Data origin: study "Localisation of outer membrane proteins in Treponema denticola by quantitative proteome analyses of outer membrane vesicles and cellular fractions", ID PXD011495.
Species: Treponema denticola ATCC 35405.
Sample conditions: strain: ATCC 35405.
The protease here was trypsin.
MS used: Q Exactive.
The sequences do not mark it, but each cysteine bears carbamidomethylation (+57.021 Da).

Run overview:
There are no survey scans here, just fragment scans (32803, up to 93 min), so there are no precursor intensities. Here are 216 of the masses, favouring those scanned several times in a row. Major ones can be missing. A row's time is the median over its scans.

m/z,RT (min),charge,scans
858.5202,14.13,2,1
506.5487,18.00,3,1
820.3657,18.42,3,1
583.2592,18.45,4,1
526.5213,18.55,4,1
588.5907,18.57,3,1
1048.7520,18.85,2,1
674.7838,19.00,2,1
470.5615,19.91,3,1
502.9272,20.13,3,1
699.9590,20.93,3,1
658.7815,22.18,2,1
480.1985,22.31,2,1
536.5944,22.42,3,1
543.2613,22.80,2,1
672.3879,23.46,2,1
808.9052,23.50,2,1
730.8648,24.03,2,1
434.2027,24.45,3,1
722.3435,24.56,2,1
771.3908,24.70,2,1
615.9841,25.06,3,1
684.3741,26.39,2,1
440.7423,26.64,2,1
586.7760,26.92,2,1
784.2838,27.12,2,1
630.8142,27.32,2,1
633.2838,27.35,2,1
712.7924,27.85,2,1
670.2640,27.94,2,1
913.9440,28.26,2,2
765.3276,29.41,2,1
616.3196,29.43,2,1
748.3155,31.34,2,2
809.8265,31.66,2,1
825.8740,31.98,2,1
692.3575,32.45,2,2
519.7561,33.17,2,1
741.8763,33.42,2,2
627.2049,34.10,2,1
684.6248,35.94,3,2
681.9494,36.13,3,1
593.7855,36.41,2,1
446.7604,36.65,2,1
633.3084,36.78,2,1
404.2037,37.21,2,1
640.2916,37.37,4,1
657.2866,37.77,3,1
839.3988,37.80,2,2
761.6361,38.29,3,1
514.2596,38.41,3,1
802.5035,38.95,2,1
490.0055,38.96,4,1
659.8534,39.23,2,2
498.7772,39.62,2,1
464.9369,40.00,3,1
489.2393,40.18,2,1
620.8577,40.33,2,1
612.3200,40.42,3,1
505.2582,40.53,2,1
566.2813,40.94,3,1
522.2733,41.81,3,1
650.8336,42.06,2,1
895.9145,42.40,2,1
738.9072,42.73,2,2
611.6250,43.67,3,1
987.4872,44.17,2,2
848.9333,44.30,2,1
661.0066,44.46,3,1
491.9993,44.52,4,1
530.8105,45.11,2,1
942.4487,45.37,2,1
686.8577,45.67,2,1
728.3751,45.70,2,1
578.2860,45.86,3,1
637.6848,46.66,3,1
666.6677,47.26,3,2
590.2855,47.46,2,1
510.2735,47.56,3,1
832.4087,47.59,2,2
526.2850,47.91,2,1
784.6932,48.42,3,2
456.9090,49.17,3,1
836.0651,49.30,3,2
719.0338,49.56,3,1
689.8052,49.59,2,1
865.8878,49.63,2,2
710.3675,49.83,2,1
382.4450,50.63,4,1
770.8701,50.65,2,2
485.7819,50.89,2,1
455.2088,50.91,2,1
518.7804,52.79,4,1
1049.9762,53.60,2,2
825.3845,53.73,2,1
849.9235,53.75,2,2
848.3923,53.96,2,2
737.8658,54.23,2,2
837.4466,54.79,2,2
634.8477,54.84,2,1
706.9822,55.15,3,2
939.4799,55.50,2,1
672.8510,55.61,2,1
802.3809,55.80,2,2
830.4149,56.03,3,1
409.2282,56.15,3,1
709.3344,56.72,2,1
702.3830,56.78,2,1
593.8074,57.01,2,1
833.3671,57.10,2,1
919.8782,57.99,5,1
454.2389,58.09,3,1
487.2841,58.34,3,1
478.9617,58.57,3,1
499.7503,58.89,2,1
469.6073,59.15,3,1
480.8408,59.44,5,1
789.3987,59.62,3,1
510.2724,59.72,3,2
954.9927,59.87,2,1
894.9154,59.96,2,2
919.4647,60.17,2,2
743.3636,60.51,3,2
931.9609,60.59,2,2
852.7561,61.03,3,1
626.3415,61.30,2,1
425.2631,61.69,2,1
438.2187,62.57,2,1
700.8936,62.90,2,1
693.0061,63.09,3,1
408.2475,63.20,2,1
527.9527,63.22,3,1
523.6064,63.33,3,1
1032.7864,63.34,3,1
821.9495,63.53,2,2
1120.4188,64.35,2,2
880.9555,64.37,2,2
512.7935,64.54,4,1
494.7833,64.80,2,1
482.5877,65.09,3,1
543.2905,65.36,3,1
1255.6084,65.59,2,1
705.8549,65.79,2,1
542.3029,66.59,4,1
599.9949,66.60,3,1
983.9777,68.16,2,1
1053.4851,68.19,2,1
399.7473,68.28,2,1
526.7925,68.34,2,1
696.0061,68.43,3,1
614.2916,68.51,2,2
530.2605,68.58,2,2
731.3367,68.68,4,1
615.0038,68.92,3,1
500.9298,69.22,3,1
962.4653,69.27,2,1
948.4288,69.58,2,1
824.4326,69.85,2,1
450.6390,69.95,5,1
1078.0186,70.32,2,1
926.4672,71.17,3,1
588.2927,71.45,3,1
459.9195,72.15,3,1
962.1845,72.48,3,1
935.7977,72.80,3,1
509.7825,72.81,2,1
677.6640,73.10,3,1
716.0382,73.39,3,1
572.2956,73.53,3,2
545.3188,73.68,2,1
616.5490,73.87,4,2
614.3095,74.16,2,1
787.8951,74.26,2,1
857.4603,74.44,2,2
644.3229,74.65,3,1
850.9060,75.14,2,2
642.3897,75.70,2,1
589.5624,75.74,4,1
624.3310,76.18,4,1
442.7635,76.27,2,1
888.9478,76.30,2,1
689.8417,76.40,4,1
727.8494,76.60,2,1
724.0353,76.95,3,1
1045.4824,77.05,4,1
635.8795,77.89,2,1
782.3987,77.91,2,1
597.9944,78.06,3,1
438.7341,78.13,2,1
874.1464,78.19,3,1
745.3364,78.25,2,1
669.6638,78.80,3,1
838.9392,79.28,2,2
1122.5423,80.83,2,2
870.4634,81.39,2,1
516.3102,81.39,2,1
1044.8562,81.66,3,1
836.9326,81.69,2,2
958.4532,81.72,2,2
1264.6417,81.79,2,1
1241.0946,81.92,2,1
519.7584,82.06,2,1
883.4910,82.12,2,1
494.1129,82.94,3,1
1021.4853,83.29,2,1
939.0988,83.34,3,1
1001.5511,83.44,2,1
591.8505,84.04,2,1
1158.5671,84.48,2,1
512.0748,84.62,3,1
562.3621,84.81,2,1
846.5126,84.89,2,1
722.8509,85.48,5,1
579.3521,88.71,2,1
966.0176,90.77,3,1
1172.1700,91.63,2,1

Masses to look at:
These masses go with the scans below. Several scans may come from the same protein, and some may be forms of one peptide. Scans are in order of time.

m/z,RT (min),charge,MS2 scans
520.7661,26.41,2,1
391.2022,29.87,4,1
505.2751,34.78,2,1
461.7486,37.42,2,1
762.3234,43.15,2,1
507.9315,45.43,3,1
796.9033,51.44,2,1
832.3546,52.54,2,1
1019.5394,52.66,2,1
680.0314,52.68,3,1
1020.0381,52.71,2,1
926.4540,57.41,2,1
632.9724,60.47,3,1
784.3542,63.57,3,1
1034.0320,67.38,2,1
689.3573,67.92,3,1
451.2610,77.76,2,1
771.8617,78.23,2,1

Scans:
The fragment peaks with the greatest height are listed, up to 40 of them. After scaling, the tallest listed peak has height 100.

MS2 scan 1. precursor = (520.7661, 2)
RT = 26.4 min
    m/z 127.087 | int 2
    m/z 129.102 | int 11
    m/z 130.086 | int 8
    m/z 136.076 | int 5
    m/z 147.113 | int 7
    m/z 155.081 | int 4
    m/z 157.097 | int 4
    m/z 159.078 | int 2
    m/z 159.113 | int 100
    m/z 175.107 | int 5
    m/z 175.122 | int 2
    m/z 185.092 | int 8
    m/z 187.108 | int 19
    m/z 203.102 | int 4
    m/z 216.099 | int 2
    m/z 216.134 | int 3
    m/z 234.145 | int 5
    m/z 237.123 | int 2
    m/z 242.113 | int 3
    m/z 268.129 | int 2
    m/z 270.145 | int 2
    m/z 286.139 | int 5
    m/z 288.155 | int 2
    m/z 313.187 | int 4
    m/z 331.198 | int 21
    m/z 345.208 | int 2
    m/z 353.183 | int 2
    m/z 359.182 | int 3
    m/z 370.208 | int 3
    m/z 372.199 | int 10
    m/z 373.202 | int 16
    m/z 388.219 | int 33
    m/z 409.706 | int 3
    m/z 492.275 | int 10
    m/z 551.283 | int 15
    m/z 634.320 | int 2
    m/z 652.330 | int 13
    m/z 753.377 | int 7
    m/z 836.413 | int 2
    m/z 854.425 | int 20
Call: SVTTTYGPSK 99%
From: Uncharacterized protein (TDE_1585, Q73MC4)
Identified fragments: int GP-28 = 127.087; y1-18 = 129.102; y1-17 = 130.086; Imm-Y = 136.076; y1 = 147.113; int GP = 155.081; int PS-28 = 157.097; a2 = 159.113; int TT-28 = 175.107; int PS = 185.092; b2 = 187.108; int TT = 203.102; y2-18 = 216.134; y2 = 234.145; int GPS = 242.113; b3-18 = 270.145; b3 = 288.155; y3-18 = 313.187; y3 = 331.198; y4-18 = 370.208; y4 = 388.219; y5 = 551.283; y6-18 = 634.320; y6 = 652.330; y7 = 753.377; y8-18 = 836.413; y8 = 854.425

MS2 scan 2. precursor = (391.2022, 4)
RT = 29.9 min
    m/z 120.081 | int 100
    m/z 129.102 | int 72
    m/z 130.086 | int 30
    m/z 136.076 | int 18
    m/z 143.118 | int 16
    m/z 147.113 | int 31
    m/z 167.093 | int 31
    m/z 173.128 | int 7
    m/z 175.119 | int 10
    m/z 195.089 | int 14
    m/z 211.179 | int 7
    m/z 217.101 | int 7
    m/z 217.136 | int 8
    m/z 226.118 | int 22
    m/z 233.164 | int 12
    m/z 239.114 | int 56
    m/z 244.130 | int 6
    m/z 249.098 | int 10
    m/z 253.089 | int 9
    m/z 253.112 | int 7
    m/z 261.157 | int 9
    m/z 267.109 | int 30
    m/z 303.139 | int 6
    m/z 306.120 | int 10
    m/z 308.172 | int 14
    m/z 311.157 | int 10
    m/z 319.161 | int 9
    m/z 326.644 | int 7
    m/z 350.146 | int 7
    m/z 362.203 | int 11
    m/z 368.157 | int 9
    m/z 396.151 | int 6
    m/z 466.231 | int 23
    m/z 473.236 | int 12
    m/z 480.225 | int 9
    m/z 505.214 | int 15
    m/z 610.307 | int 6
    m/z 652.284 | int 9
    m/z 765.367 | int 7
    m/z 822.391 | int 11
Call: HETHFIGHLQTNK 99%
From: Pyridoxal phosphate homeostasis protein (TDE_2315, Q73KA4)
Identified fragments: Imm-F = 120.081; y1-18 = 129.102; y1-17 = 130.086; y1 = 147.113; int GH-28 = 167.093; int GH = 195.089; a2 = 239.114; y2-17 = 244.130; b2-18 = 249.098; b4(2+) = 253.112; y2 = 261.157; b2 = 267.109; int IGH = 308.172; b5(2+) = 326.644; b3-18 = 350.146; y3 = 362.203; b3 = 368.157; y4-17 = 473.236; b8(2+) = 480.225; b4 = 505.214; b5 = 652.284; b6 = 765.367; b7 = 822.391

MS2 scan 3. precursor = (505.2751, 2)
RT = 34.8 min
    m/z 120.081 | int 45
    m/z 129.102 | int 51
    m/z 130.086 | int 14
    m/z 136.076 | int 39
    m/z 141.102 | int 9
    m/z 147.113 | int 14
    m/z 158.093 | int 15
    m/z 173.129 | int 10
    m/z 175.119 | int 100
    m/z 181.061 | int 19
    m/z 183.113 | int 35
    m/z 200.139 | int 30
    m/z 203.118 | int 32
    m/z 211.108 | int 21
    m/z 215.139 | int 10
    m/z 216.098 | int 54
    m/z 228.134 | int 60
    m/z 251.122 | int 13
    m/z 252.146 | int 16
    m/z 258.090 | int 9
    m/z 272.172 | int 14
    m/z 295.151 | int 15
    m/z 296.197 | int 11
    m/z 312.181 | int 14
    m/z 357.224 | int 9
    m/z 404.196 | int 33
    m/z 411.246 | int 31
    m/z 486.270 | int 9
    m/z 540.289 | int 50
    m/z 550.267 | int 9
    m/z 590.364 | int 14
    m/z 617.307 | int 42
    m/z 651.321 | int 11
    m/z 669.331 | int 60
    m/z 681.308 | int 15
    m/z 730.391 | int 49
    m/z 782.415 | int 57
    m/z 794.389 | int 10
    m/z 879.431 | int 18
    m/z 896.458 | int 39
Call: INLEEVHR 99%
From: Pyridoxal phosphate homeostasis protein (TDE_2315, Q73KA4)
Identified fragments: y1-17 = 158.093; y1 = 175.119; a2 = 200.139; b2-17 = 211.108; b2 = 228.134; y2-17 = 295.151; y2 = 312.181; y3 = 411.246; y4 = 540.289; y5-18 = 651.321; y5 = 669.331; y6 = 782.415; y7-17 = 879.431; y7 = 896.458

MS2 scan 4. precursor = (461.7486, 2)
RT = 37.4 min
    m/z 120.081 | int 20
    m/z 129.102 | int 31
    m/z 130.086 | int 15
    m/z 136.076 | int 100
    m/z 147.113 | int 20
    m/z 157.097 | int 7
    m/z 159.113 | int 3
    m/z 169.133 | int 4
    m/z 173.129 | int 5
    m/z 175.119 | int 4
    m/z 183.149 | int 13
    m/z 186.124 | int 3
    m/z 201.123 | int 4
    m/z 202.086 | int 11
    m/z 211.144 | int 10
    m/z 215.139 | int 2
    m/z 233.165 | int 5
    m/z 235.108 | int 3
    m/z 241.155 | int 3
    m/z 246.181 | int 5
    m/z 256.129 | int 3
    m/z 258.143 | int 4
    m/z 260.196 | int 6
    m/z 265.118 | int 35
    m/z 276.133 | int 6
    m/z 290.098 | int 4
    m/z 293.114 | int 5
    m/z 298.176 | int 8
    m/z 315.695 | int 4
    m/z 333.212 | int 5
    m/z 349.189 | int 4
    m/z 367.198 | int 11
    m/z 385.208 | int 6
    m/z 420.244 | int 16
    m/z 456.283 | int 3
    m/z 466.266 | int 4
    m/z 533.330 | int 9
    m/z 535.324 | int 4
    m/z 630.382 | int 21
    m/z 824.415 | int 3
Call: YEPLSSVK 99%
From: Pyridoxal phosphate homeostasis protein (TDE_2315, Q73KA4)
Identified fragments: y1-18 = 129.102; y1-17 = 130.086; Imm-Y = 136.076; y1 = 147.113; int LS-28 = 173.129; int PL-28 = 183.149; int LS = 201.123; int PL = 211.144; y2 = 246.181; a2 = 265.118; b2 = 293.114; int PLS = 298.176; y6(2+) = 315.695; y3 = 333.212; int PLSS = 385.208; y4 = 420.244; y5 = 533.330; y6 = 630.382

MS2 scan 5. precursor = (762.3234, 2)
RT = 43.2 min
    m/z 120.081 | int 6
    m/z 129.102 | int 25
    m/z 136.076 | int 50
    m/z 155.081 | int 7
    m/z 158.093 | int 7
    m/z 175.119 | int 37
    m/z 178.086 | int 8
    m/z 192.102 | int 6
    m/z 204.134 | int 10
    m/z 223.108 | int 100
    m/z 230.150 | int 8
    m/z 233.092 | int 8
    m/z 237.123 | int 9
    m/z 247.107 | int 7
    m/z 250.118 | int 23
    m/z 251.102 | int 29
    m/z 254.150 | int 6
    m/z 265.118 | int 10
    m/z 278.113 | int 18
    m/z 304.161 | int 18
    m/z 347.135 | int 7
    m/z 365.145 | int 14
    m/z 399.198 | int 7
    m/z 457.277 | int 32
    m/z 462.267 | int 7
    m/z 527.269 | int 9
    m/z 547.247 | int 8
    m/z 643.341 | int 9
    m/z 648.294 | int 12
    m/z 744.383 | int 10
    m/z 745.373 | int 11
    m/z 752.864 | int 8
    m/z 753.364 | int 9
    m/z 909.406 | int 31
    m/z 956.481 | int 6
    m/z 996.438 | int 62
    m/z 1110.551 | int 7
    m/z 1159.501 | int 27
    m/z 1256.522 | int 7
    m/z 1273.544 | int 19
Call: SYNYSFNTNEER 99%
From: Uncharacterized protein (TDE_1585, Q73MC4)
Identified fragments: Imm-F = 120.081; Imm-Y = 136.076; y1-17 = 158.093; y1 = 175.119; a2 = 223.108; b2-18 = 233.092; int YN-28 = 250.118; b2 = 251.102; int YN = 278.113; y2 = 304.161; b3-18 = 347.135; b3 = 365.145; y4 = 547.247; y5 = 648.294; y7 = 909.406; y8 = 996.438; y9 = 1159.501; y10-17 = 1256.522; y10 = 1273.544

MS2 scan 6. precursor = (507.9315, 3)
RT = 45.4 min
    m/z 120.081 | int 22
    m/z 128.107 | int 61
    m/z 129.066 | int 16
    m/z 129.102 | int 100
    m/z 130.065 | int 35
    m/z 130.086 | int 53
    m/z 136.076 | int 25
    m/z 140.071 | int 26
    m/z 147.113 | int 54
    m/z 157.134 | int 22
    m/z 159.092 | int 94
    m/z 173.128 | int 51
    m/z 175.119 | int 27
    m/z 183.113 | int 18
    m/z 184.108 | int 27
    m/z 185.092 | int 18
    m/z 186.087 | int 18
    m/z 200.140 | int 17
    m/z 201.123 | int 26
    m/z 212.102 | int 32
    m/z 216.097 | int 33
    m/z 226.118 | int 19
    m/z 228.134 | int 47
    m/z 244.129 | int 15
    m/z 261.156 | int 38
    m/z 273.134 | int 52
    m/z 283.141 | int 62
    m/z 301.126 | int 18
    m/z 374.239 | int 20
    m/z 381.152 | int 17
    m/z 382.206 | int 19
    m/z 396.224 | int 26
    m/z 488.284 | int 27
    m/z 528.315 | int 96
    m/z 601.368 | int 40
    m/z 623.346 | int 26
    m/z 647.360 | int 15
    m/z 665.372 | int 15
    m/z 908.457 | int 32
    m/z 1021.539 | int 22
Call: VTNWLNEHPNAVK 99%
From: Uncharacterized protein (TDE_1585, Q73MC4)
Identified fragments: y1-18 = 129.102; y1-17 = 130.086; y1 = 147.113; Imm-W = 159.092; a2 = 173.128; b2-18 = 183.113; b2 = 201.123; int PNA = 283.141; int NEH = 381.152; int PNAV = 382.206; y5 = 528.315; y6 = 665.372; y8 = 908.457; y9 = 1021.539

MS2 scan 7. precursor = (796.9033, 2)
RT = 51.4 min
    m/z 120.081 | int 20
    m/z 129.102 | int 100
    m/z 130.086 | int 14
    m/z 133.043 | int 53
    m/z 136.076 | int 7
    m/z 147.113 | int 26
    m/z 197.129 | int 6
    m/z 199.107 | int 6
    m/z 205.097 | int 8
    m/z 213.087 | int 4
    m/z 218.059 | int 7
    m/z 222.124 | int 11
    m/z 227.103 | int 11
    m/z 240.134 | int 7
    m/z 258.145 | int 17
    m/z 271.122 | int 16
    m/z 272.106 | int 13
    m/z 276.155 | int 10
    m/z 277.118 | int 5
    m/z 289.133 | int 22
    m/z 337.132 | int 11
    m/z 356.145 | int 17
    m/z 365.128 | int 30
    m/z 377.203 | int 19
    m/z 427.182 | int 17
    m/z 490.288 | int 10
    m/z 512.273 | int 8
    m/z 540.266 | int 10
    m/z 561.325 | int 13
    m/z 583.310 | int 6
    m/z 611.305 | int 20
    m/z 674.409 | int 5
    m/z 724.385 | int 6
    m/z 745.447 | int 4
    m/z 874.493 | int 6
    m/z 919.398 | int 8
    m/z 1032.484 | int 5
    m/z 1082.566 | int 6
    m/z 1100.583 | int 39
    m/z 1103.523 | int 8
Call: FGCKPEEALALTEK 99%
From: Pyridoxal phosphate homeostasis protein (TDE_2315, Q73KA4)
Identified fragments: Imm-F = 120.081; y1-18 = 129.102; y1-17 = 130.086; Imm-C(cam) = 133.043; y1 = 147.113; int PE-28 = 199.107; b2 = 205.097; int GC = 218.059; int PE = 227.103; y2-18 = 258.145; y2 = 276.155; int CK = 289.133; a3 = 337.132; int PEE = 356.145; b3 = 365.128; y3 = 377.203; int PEEA = 427.182; y4 = 490.288; int PEEAL = 540.266; y5 = 561.325; int PEEALA = 611.305; y6 = 674.409; y7 = 745.447; y8 = 874.493; b8 = 919.398; b9 = 1032.484; y10-18 = 1082.566; y10 = 1100.583; b10 = 1103.523

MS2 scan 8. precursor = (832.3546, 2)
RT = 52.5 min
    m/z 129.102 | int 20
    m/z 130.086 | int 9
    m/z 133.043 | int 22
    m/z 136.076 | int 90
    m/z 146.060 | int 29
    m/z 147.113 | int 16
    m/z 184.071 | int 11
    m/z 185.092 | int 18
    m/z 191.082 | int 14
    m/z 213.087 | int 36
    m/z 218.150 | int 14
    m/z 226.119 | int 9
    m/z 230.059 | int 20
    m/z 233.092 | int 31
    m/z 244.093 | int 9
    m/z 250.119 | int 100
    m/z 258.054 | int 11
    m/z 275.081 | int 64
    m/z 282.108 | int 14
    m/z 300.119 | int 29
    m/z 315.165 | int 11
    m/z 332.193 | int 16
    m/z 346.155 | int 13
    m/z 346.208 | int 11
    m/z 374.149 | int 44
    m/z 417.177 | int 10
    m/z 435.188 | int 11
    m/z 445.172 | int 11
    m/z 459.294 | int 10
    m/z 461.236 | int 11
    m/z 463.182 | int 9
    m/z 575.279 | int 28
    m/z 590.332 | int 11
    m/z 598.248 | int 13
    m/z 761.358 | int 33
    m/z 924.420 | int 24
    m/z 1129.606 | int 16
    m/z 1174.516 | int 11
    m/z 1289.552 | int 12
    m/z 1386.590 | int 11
Call: NYPDSYYWNENAK 99%
From: Pyridoxal phosphate homeostasis protein (TDE_2315, Q73KA4)
Identified fragments: y1-18 = 129.102; y1-17 = 130.086; Imm-Y = 136.076; y1 = 147.113; int PD-28 = 185.092; int PD = 213.087; y2 = 218.150; int NE = 244.093; a2 = 250.119; int PDS-18 = 282.108; int PDS = 300.119; y3-17 = 315.165; y3 = 332.193; y4 = 461.236; int YPDS = 463.182; y5 = 575.279; y6 = 761.358; y7 = 924.420; y9 = 1174.516; y10 = 1289.552; y11 = 1386.590

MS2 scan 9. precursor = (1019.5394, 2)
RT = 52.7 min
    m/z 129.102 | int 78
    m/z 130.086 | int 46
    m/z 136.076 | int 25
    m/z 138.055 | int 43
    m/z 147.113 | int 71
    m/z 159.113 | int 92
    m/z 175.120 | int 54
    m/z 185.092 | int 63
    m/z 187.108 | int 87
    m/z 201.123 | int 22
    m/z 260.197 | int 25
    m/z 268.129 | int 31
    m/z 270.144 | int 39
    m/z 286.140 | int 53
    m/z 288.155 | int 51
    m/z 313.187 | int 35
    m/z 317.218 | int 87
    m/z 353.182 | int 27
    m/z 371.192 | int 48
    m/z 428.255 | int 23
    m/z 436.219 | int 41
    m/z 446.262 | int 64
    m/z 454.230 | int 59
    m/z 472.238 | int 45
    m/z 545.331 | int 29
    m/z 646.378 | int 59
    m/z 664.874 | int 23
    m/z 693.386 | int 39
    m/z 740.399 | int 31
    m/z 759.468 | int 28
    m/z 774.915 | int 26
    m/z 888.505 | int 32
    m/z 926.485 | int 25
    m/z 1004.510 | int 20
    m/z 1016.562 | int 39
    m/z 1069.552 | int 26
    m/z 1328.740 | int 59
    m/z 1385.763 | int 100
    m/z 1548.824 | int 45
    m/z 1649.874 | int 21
Against scan 1, the neutral mass is about 997.55 Da heavier. The peaks in common include scan 1's b2, b3 and y1. Shifted by that mass: scan 1's y3 to 1328.740 (y12 here), y4 to 1385.763 (y13 here), y5 to 1548.824 (y14 here), y6 to 1649.874 (y15 here).
Call: SVTTTYGPSKQEITVEGLK 99%
From: Uncharacterized protein (TDE_1585, Q73MC4)
Identified fragments: y1-18 = 129.102; y1-17 = 130.086; Imm-Y = 136.076; y1 = 147.113; a2 = 159.113; int PS = 185.092; b2 = 187.108; int VT = 201.123; y2 = 260.197; int VEG-18 = 268.129; b3-18 = 270.144; int VEG = 286.140; b3 = 288.155; int PSK = 313.187; y3 = 317.218; b4-18 = 371.192; y4-18 = 428.255; y4 = 446.262; b5-18 = 472.238; y5 = 545.331; y6 = 646.378; y12(2+) = 664.874; y13(2+) = 693.386; y7 = 759.468; y14(2+) = 774.915; y8 = 888.505; y17(2+) = 926.485; b10-18 = 1004.510; y9 = 1016.562; y12 = 1328.740; y13 = 1385.763; y14 = 1548.824; y15 = 1649.874

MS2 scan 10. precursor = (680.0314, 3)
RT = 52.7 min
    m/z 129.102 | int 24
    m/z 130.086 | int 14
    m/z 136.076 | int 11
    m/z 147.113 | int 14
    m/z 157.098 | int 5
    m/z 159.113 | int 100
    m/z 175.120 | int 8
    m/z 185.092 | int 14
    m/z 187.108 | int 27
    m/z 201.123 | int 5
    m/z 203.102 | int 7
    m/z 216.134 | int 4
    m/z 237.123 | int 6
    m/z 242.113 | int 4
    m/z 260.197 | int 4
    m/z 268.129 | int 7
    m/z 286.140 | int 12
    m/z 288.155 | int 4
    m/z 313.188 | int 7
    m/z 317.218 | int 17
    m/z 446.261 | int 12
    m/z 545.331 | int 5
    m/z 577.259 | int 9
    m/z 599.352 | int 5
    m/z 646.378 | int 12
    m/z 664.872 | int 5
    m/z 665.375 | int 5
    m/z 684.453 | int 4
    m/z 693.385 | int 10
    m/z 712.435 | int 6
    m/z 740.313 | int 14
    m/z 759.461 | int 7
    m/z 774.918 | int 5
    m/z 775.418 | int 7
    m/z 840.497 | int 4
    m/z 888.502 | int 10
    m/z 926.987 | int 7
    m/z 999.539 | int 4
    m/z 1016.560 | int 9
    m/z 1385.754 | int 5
Same neutral mass as scan 9, in a different charge state and at about the same time. Shared peaks include that scan's y6, y7, y8, y9, y12(2+), y13, y13(2+) and y14(2+).
Call: SVTTTYGPSKQEITVEGLK 99%
From: Uncharacterized protein (TDE_1585, Q73MC4)
Identified fragments: y1-18 = 129.102; y1-17 = 130.086; Imm-Y = 136.076; y1 = 147.113; int PS-28 = 157.098; y3(2+) = 159.113; int PS = 185.092; b2 = 187.108; int VT = 201.123; int TT = 203.102; int SK = 216.134; int GPS = 242.113; y2 = 260.197; int VEG-18 = 268.129; int VEG = 286.140; b3 = 288.155; int PSK = 313.188; y3 = 317.218; y4 = 446.261; y5 = 545.331; y6 = 646.378; y12(2+) = 664.872; y12(2+) 13C = 665.375; y13(2+) = 693.385; y7 = 759.461; y14(2+) = 774.918; y14(2+) 13C = 775.418; y8 = 888.502; y9-17 = 999.539; y9 = 1016.560; y13 = 1385.754
Further peaks fit a co-eluting peptide: IRELSIQSSNGIYSAEDR (3+), giving y1 = 175.120; y5 = 577.259; b5 = 599.352; b6 = 712.435; b7 = 840.497

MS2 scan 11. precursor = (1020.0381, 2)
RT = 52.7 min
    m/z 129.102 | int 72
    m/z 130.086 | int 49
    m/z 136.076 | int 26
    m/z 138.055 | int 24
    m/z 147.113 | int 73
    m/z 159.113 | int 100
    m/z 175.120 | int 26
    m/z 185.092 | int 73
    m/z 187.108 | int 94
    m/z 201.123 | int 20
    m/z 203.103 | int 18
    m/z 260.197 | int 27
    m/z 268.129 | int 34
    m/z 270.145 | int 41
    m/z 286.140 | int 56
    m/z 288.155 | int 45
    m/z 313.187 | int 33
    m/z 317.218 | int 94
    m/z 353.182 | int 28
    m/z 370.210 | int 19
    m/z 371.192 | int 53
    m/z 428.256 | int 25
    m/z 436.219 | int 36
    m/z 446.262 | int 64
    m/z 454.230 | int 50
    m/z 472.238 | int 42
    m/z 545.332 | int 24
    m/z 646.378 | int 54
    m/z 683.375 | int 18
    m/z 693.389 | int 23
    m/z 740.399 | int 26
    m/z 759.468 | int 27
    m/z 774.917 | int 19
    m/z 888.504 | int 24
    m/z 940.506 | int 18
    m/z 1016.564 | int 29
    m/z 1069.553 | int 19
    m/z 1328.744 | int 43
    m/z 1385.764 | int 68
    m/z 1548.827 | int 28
Call: SVTTTYGPSKQEITVEGLK as its M+1 isotope 99%
From: Uncharacterized protein (TDE_1585, Q73MC4)
Identified fragments: y1-18 = 129.102; y1-17 = 130.086; Imm-Y = 136.076; y1 = 147.113; a2 = 159.113; int PS = 185.092; b2 = 187.108; int VT = 201.123; int TT = 203.103; y2 = 260.197; int VEG-18 = 268.129; b3-18 = 270.145; int VEG = 286.140; b3 = 288.155; int PSK = 313.187; y3 = 317.218; int GPSK = 370.210; b4-18 = 371.192; y4 = 446.262; b5-18 = 472.238; y5 = 545.332; y6 = 646.378; int PSKQEI = 683.375; y13(2+) = 693.389; y7 = 759.468; y14(2+) = 774.917; y8 = 888.504; y9 = 1016.564; y12 = 1328.744; y13 = 1385.764; y14 = 1548.827

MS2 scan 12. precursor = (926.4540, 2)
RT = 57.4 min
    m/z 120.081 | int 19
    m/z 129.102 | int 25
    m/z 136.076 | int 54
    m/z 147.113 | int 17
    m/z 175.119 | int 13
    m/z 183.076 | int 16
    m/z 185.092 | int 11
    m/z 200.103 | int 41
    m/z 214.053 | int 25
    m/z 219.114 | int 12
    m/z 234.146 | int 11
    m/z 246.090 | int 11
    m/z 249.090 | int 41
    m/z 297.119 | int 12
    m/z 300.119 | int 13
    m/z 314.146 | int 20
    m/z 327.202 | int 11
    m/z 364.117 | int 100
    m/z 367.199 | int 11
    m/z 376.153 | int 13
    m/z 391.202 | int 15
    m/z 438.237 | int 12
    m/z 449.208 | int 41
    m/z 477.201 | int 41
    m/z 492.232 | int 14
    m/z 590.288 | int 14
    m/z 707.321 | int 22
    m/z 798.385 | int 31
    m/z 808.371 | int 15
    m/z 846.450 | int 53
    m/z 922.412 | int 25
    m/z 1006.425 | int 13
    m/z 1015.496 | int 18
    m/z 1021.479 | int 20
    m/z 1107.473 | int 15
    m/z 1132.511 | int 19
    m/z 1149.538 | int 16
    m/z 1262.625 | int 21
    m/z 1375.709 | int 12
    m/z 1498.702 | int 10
Call: TM(ox)DILIQVNTSQEESK 99%
From: Pyridoxal phosphate homeostasis protein (TDE_2315, Q73KA4)
Identified fragments: y1-18 = 129.102; y1 = 147.113; b2-64 = 185.092; y2 = 234.146; b2 = 249.090; b3-64 = 300.119; b3 = 364.117; int M(ox)DI = 376.153; a4 = 449.208; b4 = 477.201; y4 = 492.232; b5 = 590.288; y6 = 707.321; y7 = 808.371; y8 = 922.412; y9 = 1021.479; y10-17 = 1132.511; y10 = 1149.538; y11 = 1262.625; y12 = 1375.709

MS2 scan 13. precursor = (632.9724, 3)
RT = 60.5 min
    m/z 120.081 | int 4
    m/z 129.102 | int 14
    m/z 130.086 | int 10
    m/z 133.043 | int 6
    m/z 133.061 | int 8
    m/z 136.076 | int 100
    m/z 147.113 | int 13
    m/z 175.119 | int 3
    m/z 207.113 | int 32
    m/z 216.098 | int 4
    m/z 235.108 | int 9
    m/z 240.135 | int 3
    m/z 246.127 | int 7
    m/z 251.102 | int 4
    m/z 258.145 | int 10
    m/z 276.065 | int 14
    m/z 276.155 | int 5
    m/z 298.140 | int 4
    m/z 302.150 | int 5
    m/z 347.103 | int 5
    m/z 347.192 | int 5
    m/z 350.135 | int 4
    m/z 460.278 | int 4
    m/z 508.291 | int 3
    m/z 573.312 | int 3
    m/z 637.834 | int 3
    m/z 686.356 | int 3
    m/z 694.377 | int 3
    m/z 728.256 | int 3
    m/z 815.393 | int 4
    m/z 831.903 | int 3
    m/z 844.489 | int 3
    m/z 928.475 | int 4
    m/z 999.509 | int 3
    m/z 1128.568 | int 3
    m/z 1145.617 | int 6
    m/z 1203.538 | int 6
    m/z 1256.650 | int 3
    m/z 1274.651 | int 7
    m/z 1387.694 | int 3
Call: YADCIESVDRLDLAEK 99%
From: Pyridoxal phosphate homeostasis protein (TDE_2315, Q73KA4)
Identified fragments: y1-18 = 129.102; y1-17 = 130.086; Imm-C(cam) = 133.043; Imm-Y = 136.076; y1 = 147.113; a2 = 207.113; b2 = 235.108; y2-18 = 258.145; int DC = 276.065; y2 = 276.155; int ADC = 347.103; y3 = 347.192; b3 = 350.135; y4 = 460.278; y10(2+) = 573.312; y11(2+) = 637.834; y12(2+) = 694.377; y14(2+) = 831.903; y7 = 844.489; y10 = 1145.617; y11-18 = 1256.650; y11 = 1274.651

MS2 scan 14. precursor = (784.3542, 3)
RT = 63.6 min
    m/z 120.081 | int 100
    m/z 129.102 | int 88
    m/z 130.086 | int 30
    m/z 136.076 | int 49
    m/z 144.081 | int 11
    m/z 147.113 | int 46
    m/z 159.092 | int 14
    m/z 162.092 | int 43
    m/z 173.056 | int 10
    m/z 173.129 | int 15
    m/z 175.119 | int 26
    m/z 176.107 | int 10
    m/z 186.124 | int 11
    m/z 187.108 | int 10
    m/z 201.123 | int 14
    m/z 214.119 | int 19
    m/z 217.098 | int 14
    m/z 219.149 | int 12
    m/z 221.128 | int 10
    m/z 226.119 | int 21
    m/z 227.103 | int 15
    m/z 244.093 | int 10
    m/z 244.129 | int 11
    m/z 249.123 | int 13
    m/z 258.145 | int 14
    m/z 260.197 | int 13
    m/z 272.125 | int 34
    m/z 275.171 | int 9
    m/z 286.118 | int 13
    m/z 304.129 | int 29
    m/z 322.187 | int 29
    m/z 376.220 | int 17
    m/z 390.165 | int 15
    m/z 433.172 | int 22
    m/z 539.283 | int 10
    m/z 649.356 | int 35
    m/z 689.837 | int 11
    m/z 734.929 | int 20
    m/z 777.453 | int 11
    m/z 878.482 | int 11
Call: no confident match

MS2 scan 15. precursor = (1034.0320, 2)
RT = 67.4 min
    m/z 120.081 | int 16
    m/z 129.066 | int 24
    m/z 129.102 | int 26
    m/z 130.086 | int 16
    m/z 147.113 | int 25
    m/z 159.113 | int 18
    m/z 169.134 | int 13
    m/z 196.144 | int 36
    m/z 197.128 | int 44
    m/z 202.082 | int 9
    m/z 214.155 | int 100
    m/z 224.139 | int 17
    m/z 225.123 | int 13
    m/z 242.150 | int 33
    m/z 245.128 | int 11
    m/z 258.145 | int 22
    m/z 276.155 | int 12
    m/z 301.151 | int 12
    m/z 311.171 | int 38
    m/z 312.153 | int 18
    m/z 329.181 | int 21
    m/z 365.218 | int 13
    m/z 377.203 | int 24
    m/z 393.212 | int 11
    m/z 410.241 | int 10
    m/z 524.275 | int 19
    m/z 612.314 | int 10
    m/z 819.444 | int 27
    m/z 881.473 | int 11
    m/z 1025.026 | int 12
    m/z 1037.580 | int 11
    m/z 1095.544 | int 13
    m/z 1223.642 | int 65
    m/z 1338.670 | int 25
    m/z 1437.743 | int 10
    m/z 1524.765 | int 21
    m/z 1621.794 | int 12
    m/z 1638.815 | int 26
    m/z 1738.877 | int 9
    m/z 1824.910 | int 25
Call: QISVNSVDGERPLFFTEK as its M+1 isotope 99%
From: Uncharacterized protein (TDE_1585, Q73MC4)
Identified fragments: Imm-F = 120.081; y1-18 = 129.102; y1-17 = 130.086; y1 = 147.113; int NS = 202.082; a2 = 214.155; b2-18 = 224.139; b2-17 = 225.123; b2 = 242.150; y2-18 = 258.145; y2 = 276.155; int SVN = 301.151; b3-18 = 311.171; b3-17 = 312.153; b3 = 329.181; y3 = 377.203; b4-18 = 410.241; y4 = 524.275; y7 = 881.473; parent-17(2+) = 1025.026; y8 = 1037.580; y10 = 1223.642; y11 = 1338.670; y12 = 1437.743; y13 = 1524.765; y14-17 = 1621.794; y14 = 1638.815; y16 = 1824.910

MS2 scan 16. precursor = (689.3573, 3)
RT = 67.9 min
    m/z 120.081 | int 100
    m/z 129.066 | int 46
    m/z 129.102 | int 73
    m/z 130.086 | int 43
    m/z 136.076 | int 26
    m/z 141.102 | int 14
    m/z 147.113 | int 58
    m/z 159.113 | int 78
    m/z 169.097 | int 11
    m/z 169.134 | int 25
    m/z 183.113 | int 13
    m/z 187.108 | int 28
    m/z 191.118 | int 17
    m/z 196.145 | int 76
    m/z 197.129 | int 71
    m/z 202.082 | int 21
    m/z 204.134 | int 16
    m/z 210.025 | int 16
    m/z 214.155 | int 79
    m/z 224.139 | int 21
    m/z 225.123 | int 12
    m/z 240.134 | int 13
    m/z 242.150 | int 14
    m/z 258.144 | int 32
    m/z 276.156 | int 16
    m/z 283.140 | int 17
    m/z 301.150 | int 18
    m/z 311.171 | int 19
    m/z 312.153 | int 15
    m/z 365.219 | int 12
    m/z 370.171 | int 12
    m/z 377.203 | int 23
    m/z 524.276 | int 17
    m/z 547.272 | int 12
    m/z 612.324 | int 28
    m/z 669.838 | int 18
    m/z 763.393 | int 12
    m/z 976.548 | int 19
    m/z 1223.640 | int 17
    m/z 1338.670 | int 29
Call: QISVNSVDGERPLFFTEK 90%
From: Uncharacterized protein (TDE_1585, Q73MC4)
Identified fragments: Imm-F = 120.081; y1-18 = 129.102; y1-17 = 130.086; y1 = 147.113; int SV-28 = 159.113; int SV-18 = 169.097; int SV = 187.108; int NS = 202.082; a2 = 214.155; b2-18 = 224.139; b2-17 = 225.123; b2 = 242.150; y2-18 = 258.144; y2 = 276.156; int SVN-18 = 283.140; int SVN = 301.150; b3-18 = 311.171; b3-17 = 312.153; y3 = 377.203; y4 = 524.276; y10(2+) = 612.324; y11(2+) = 669.838; b14-17(2+) = 763.393; y10 = 1223.640; y11 = 1338.670

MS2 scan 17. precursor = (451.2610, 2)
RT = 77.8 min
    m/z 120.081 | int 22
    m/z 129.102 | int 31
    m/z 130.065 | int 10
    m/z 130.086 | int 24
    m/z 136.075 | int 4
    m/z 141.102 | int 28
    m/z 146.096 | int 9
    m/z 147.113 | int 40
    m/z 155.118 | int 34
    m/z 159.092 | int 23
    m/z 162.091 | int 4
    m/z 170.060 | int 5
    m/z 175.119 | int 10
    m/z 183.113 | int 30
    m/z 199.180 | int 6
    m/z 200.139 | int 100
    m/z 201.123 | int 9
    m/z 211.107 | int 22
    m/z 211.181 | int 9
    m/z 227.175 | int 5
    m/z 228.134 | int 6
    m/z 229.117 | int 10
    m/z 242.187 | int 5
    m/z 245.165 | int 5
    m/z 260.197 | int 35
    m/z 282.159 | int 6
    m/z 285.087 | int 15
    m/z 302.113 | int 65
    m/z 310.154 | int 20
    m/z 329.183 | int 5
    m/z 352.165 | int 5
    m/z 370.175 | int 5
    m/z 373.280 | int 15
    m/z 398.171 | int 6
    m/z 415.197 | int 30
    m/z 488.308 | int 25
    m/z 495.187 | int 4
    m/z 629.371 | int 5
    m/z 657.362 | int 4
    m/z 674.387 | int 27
Call: NIWDILK 90%
From: Acetyltransferase, GNAT family (TDE_0542, Q73QA1)
Identified fragments: y1-18 = 129.102; y1-17 = 130.086; y1 = 147.113; Imm-W = 159.092; int IL-28 = 199.180; a2 = 200.139; int DI-28 = 201.123; b2-17 = 211.107; int IL = 227.175; b2 = 228.134; int DI = 229.117; y2-18 = 242.187; y2 = 260.197; int WD = 302.113; y5-17(2+) = 329.183; y3 = 373.280; int IWD = 415.197; y4 = 488.308; y5-17 = 657.362; y5 = 674.387

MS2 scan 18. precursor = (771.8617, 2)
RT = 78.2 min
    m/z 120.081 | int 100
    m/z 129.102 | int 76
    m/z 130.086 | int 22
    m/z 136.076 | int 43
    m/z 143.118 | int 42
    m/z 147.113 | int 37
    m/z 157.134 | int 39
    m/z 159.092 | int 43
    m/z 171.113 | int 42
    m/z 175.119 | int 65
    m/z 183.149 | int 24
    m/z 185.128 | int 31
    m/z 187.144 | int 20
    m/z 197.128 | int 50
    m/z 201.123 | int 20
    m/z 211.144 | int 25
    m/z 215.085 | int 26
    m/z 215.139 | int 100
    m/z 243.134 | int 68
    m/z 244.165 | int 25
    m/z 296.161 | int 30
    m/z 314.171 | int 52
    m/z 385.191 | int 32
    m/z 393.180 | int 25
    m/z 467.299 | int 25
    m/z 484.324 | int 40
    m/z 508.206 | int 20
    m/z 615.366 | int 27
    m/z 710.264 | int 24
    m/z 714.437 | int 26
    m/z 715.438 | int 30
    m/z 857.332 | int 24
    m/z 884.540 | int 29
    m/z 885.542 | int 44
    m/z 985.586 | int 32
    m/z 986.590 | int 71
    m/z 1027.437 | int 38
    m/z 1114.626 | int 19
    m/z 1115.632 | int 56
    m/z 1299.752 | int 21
Call: GLMTIGLFSDDMDK 99%
From: Pyridoxal phosphate homeostasis protein (TDE_2315, Q73KA4)
Identified fragments: Imm-F = 120.081; y1-18 = 129.102; y1-17 = 130.086; a2 = 143.118; y1 = 147.113; b2 = 171.113; b4-18 = 385.191; y3 = 393.180; y4 = 508.206; y6 = 710.264; y7 = 857.332; y9 = 1027.437

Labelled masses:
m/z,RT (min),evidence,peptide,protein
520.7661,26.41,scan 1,SVTTTYGPSK,Uncharacterized protein (Q73MC4)
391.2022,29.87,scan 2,HETHFIGHLQTNK,Pyridoxal phosphate homeostasis protein (Q73KA4)
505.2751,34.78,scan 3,INLEEVHR,Pyridoxal phosphate homeostasis protein (Q73KA4)
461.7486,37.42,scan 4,YEPLSSVK,Pyridoxal phosphate homeostasis protein (Q73KA4)
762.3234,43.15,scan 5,SYNYSFNTNEER,Uncharacterized protein (Q73MC4)
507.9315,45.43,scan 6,VTNWLNEHPNAVK,Uncharacterized protein (Q73MC4)
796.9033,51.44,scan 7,FGCKPEEALALTEK,Pyridoxal phosphate homeostasis protein (Q73KA4)
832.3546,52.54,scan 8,NYPDSYYWNENAK,Pyridoxal phosphate homeostasis protein (Q73KA4)
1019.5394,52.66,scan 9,SVTTTYGPSKQEITVEGLK,Uncharacterized protein (Q73MC4)
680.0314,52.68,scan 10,SVTTTYGPSKQEITVEGLK,Uncharacterized protein (Q73MC4)
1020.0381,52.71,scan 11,SVTTTYGPSKQEITVEGLK as its M+1 isotope,Uncharacterized protein (Q73MC4)
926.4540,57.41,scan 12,TM(ox)DILIQVNTSQEESK,Pyridoxal phosphate homeostasis protein (Q73KA4)
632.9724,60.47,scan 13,YADCIESVDRLDLAEK,Pyridoxal phosphate homeostasis protein (Q73KA4)
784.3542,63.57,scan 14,no label,-
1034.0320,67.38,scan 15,QISVNSVDGERPLFFTEK as its M+1 isotope,Uncharacterized protein (Q73MC4)
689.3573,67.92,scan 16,QISVNSVDGERPLFFTEK,Uncharacterized protein (Q73MC4)
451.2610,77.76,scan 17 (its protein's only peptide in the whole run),NIWDILK,"Acetyltransferase, GNAT family (Q73QA1) (rests on one peptide)"
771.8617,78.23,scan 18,GLMTIGLFSDDMDK,Pyridoxal phosphate homeostasis protein (Q73KA4)

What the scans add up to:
- Scans 1, 5, 6, 9, 10, 11, 15 and 16: 5 peptides of Uncharacterized protein (TDE_1585, Q73MC4). These scans cover residues 41-53, 72-89 and 118-148 of its 155 residues.
- Scans 2, 3, 4, 7, 8, 12, 13 and 18: 8 peptides of Pyridoxal phosphate homeostasis protein (TDE_2315, Q73KA4). These scans cover residues 36-43, 96-116, 123-138, 149-178, 189-202 and 260-272 of its 275 residues.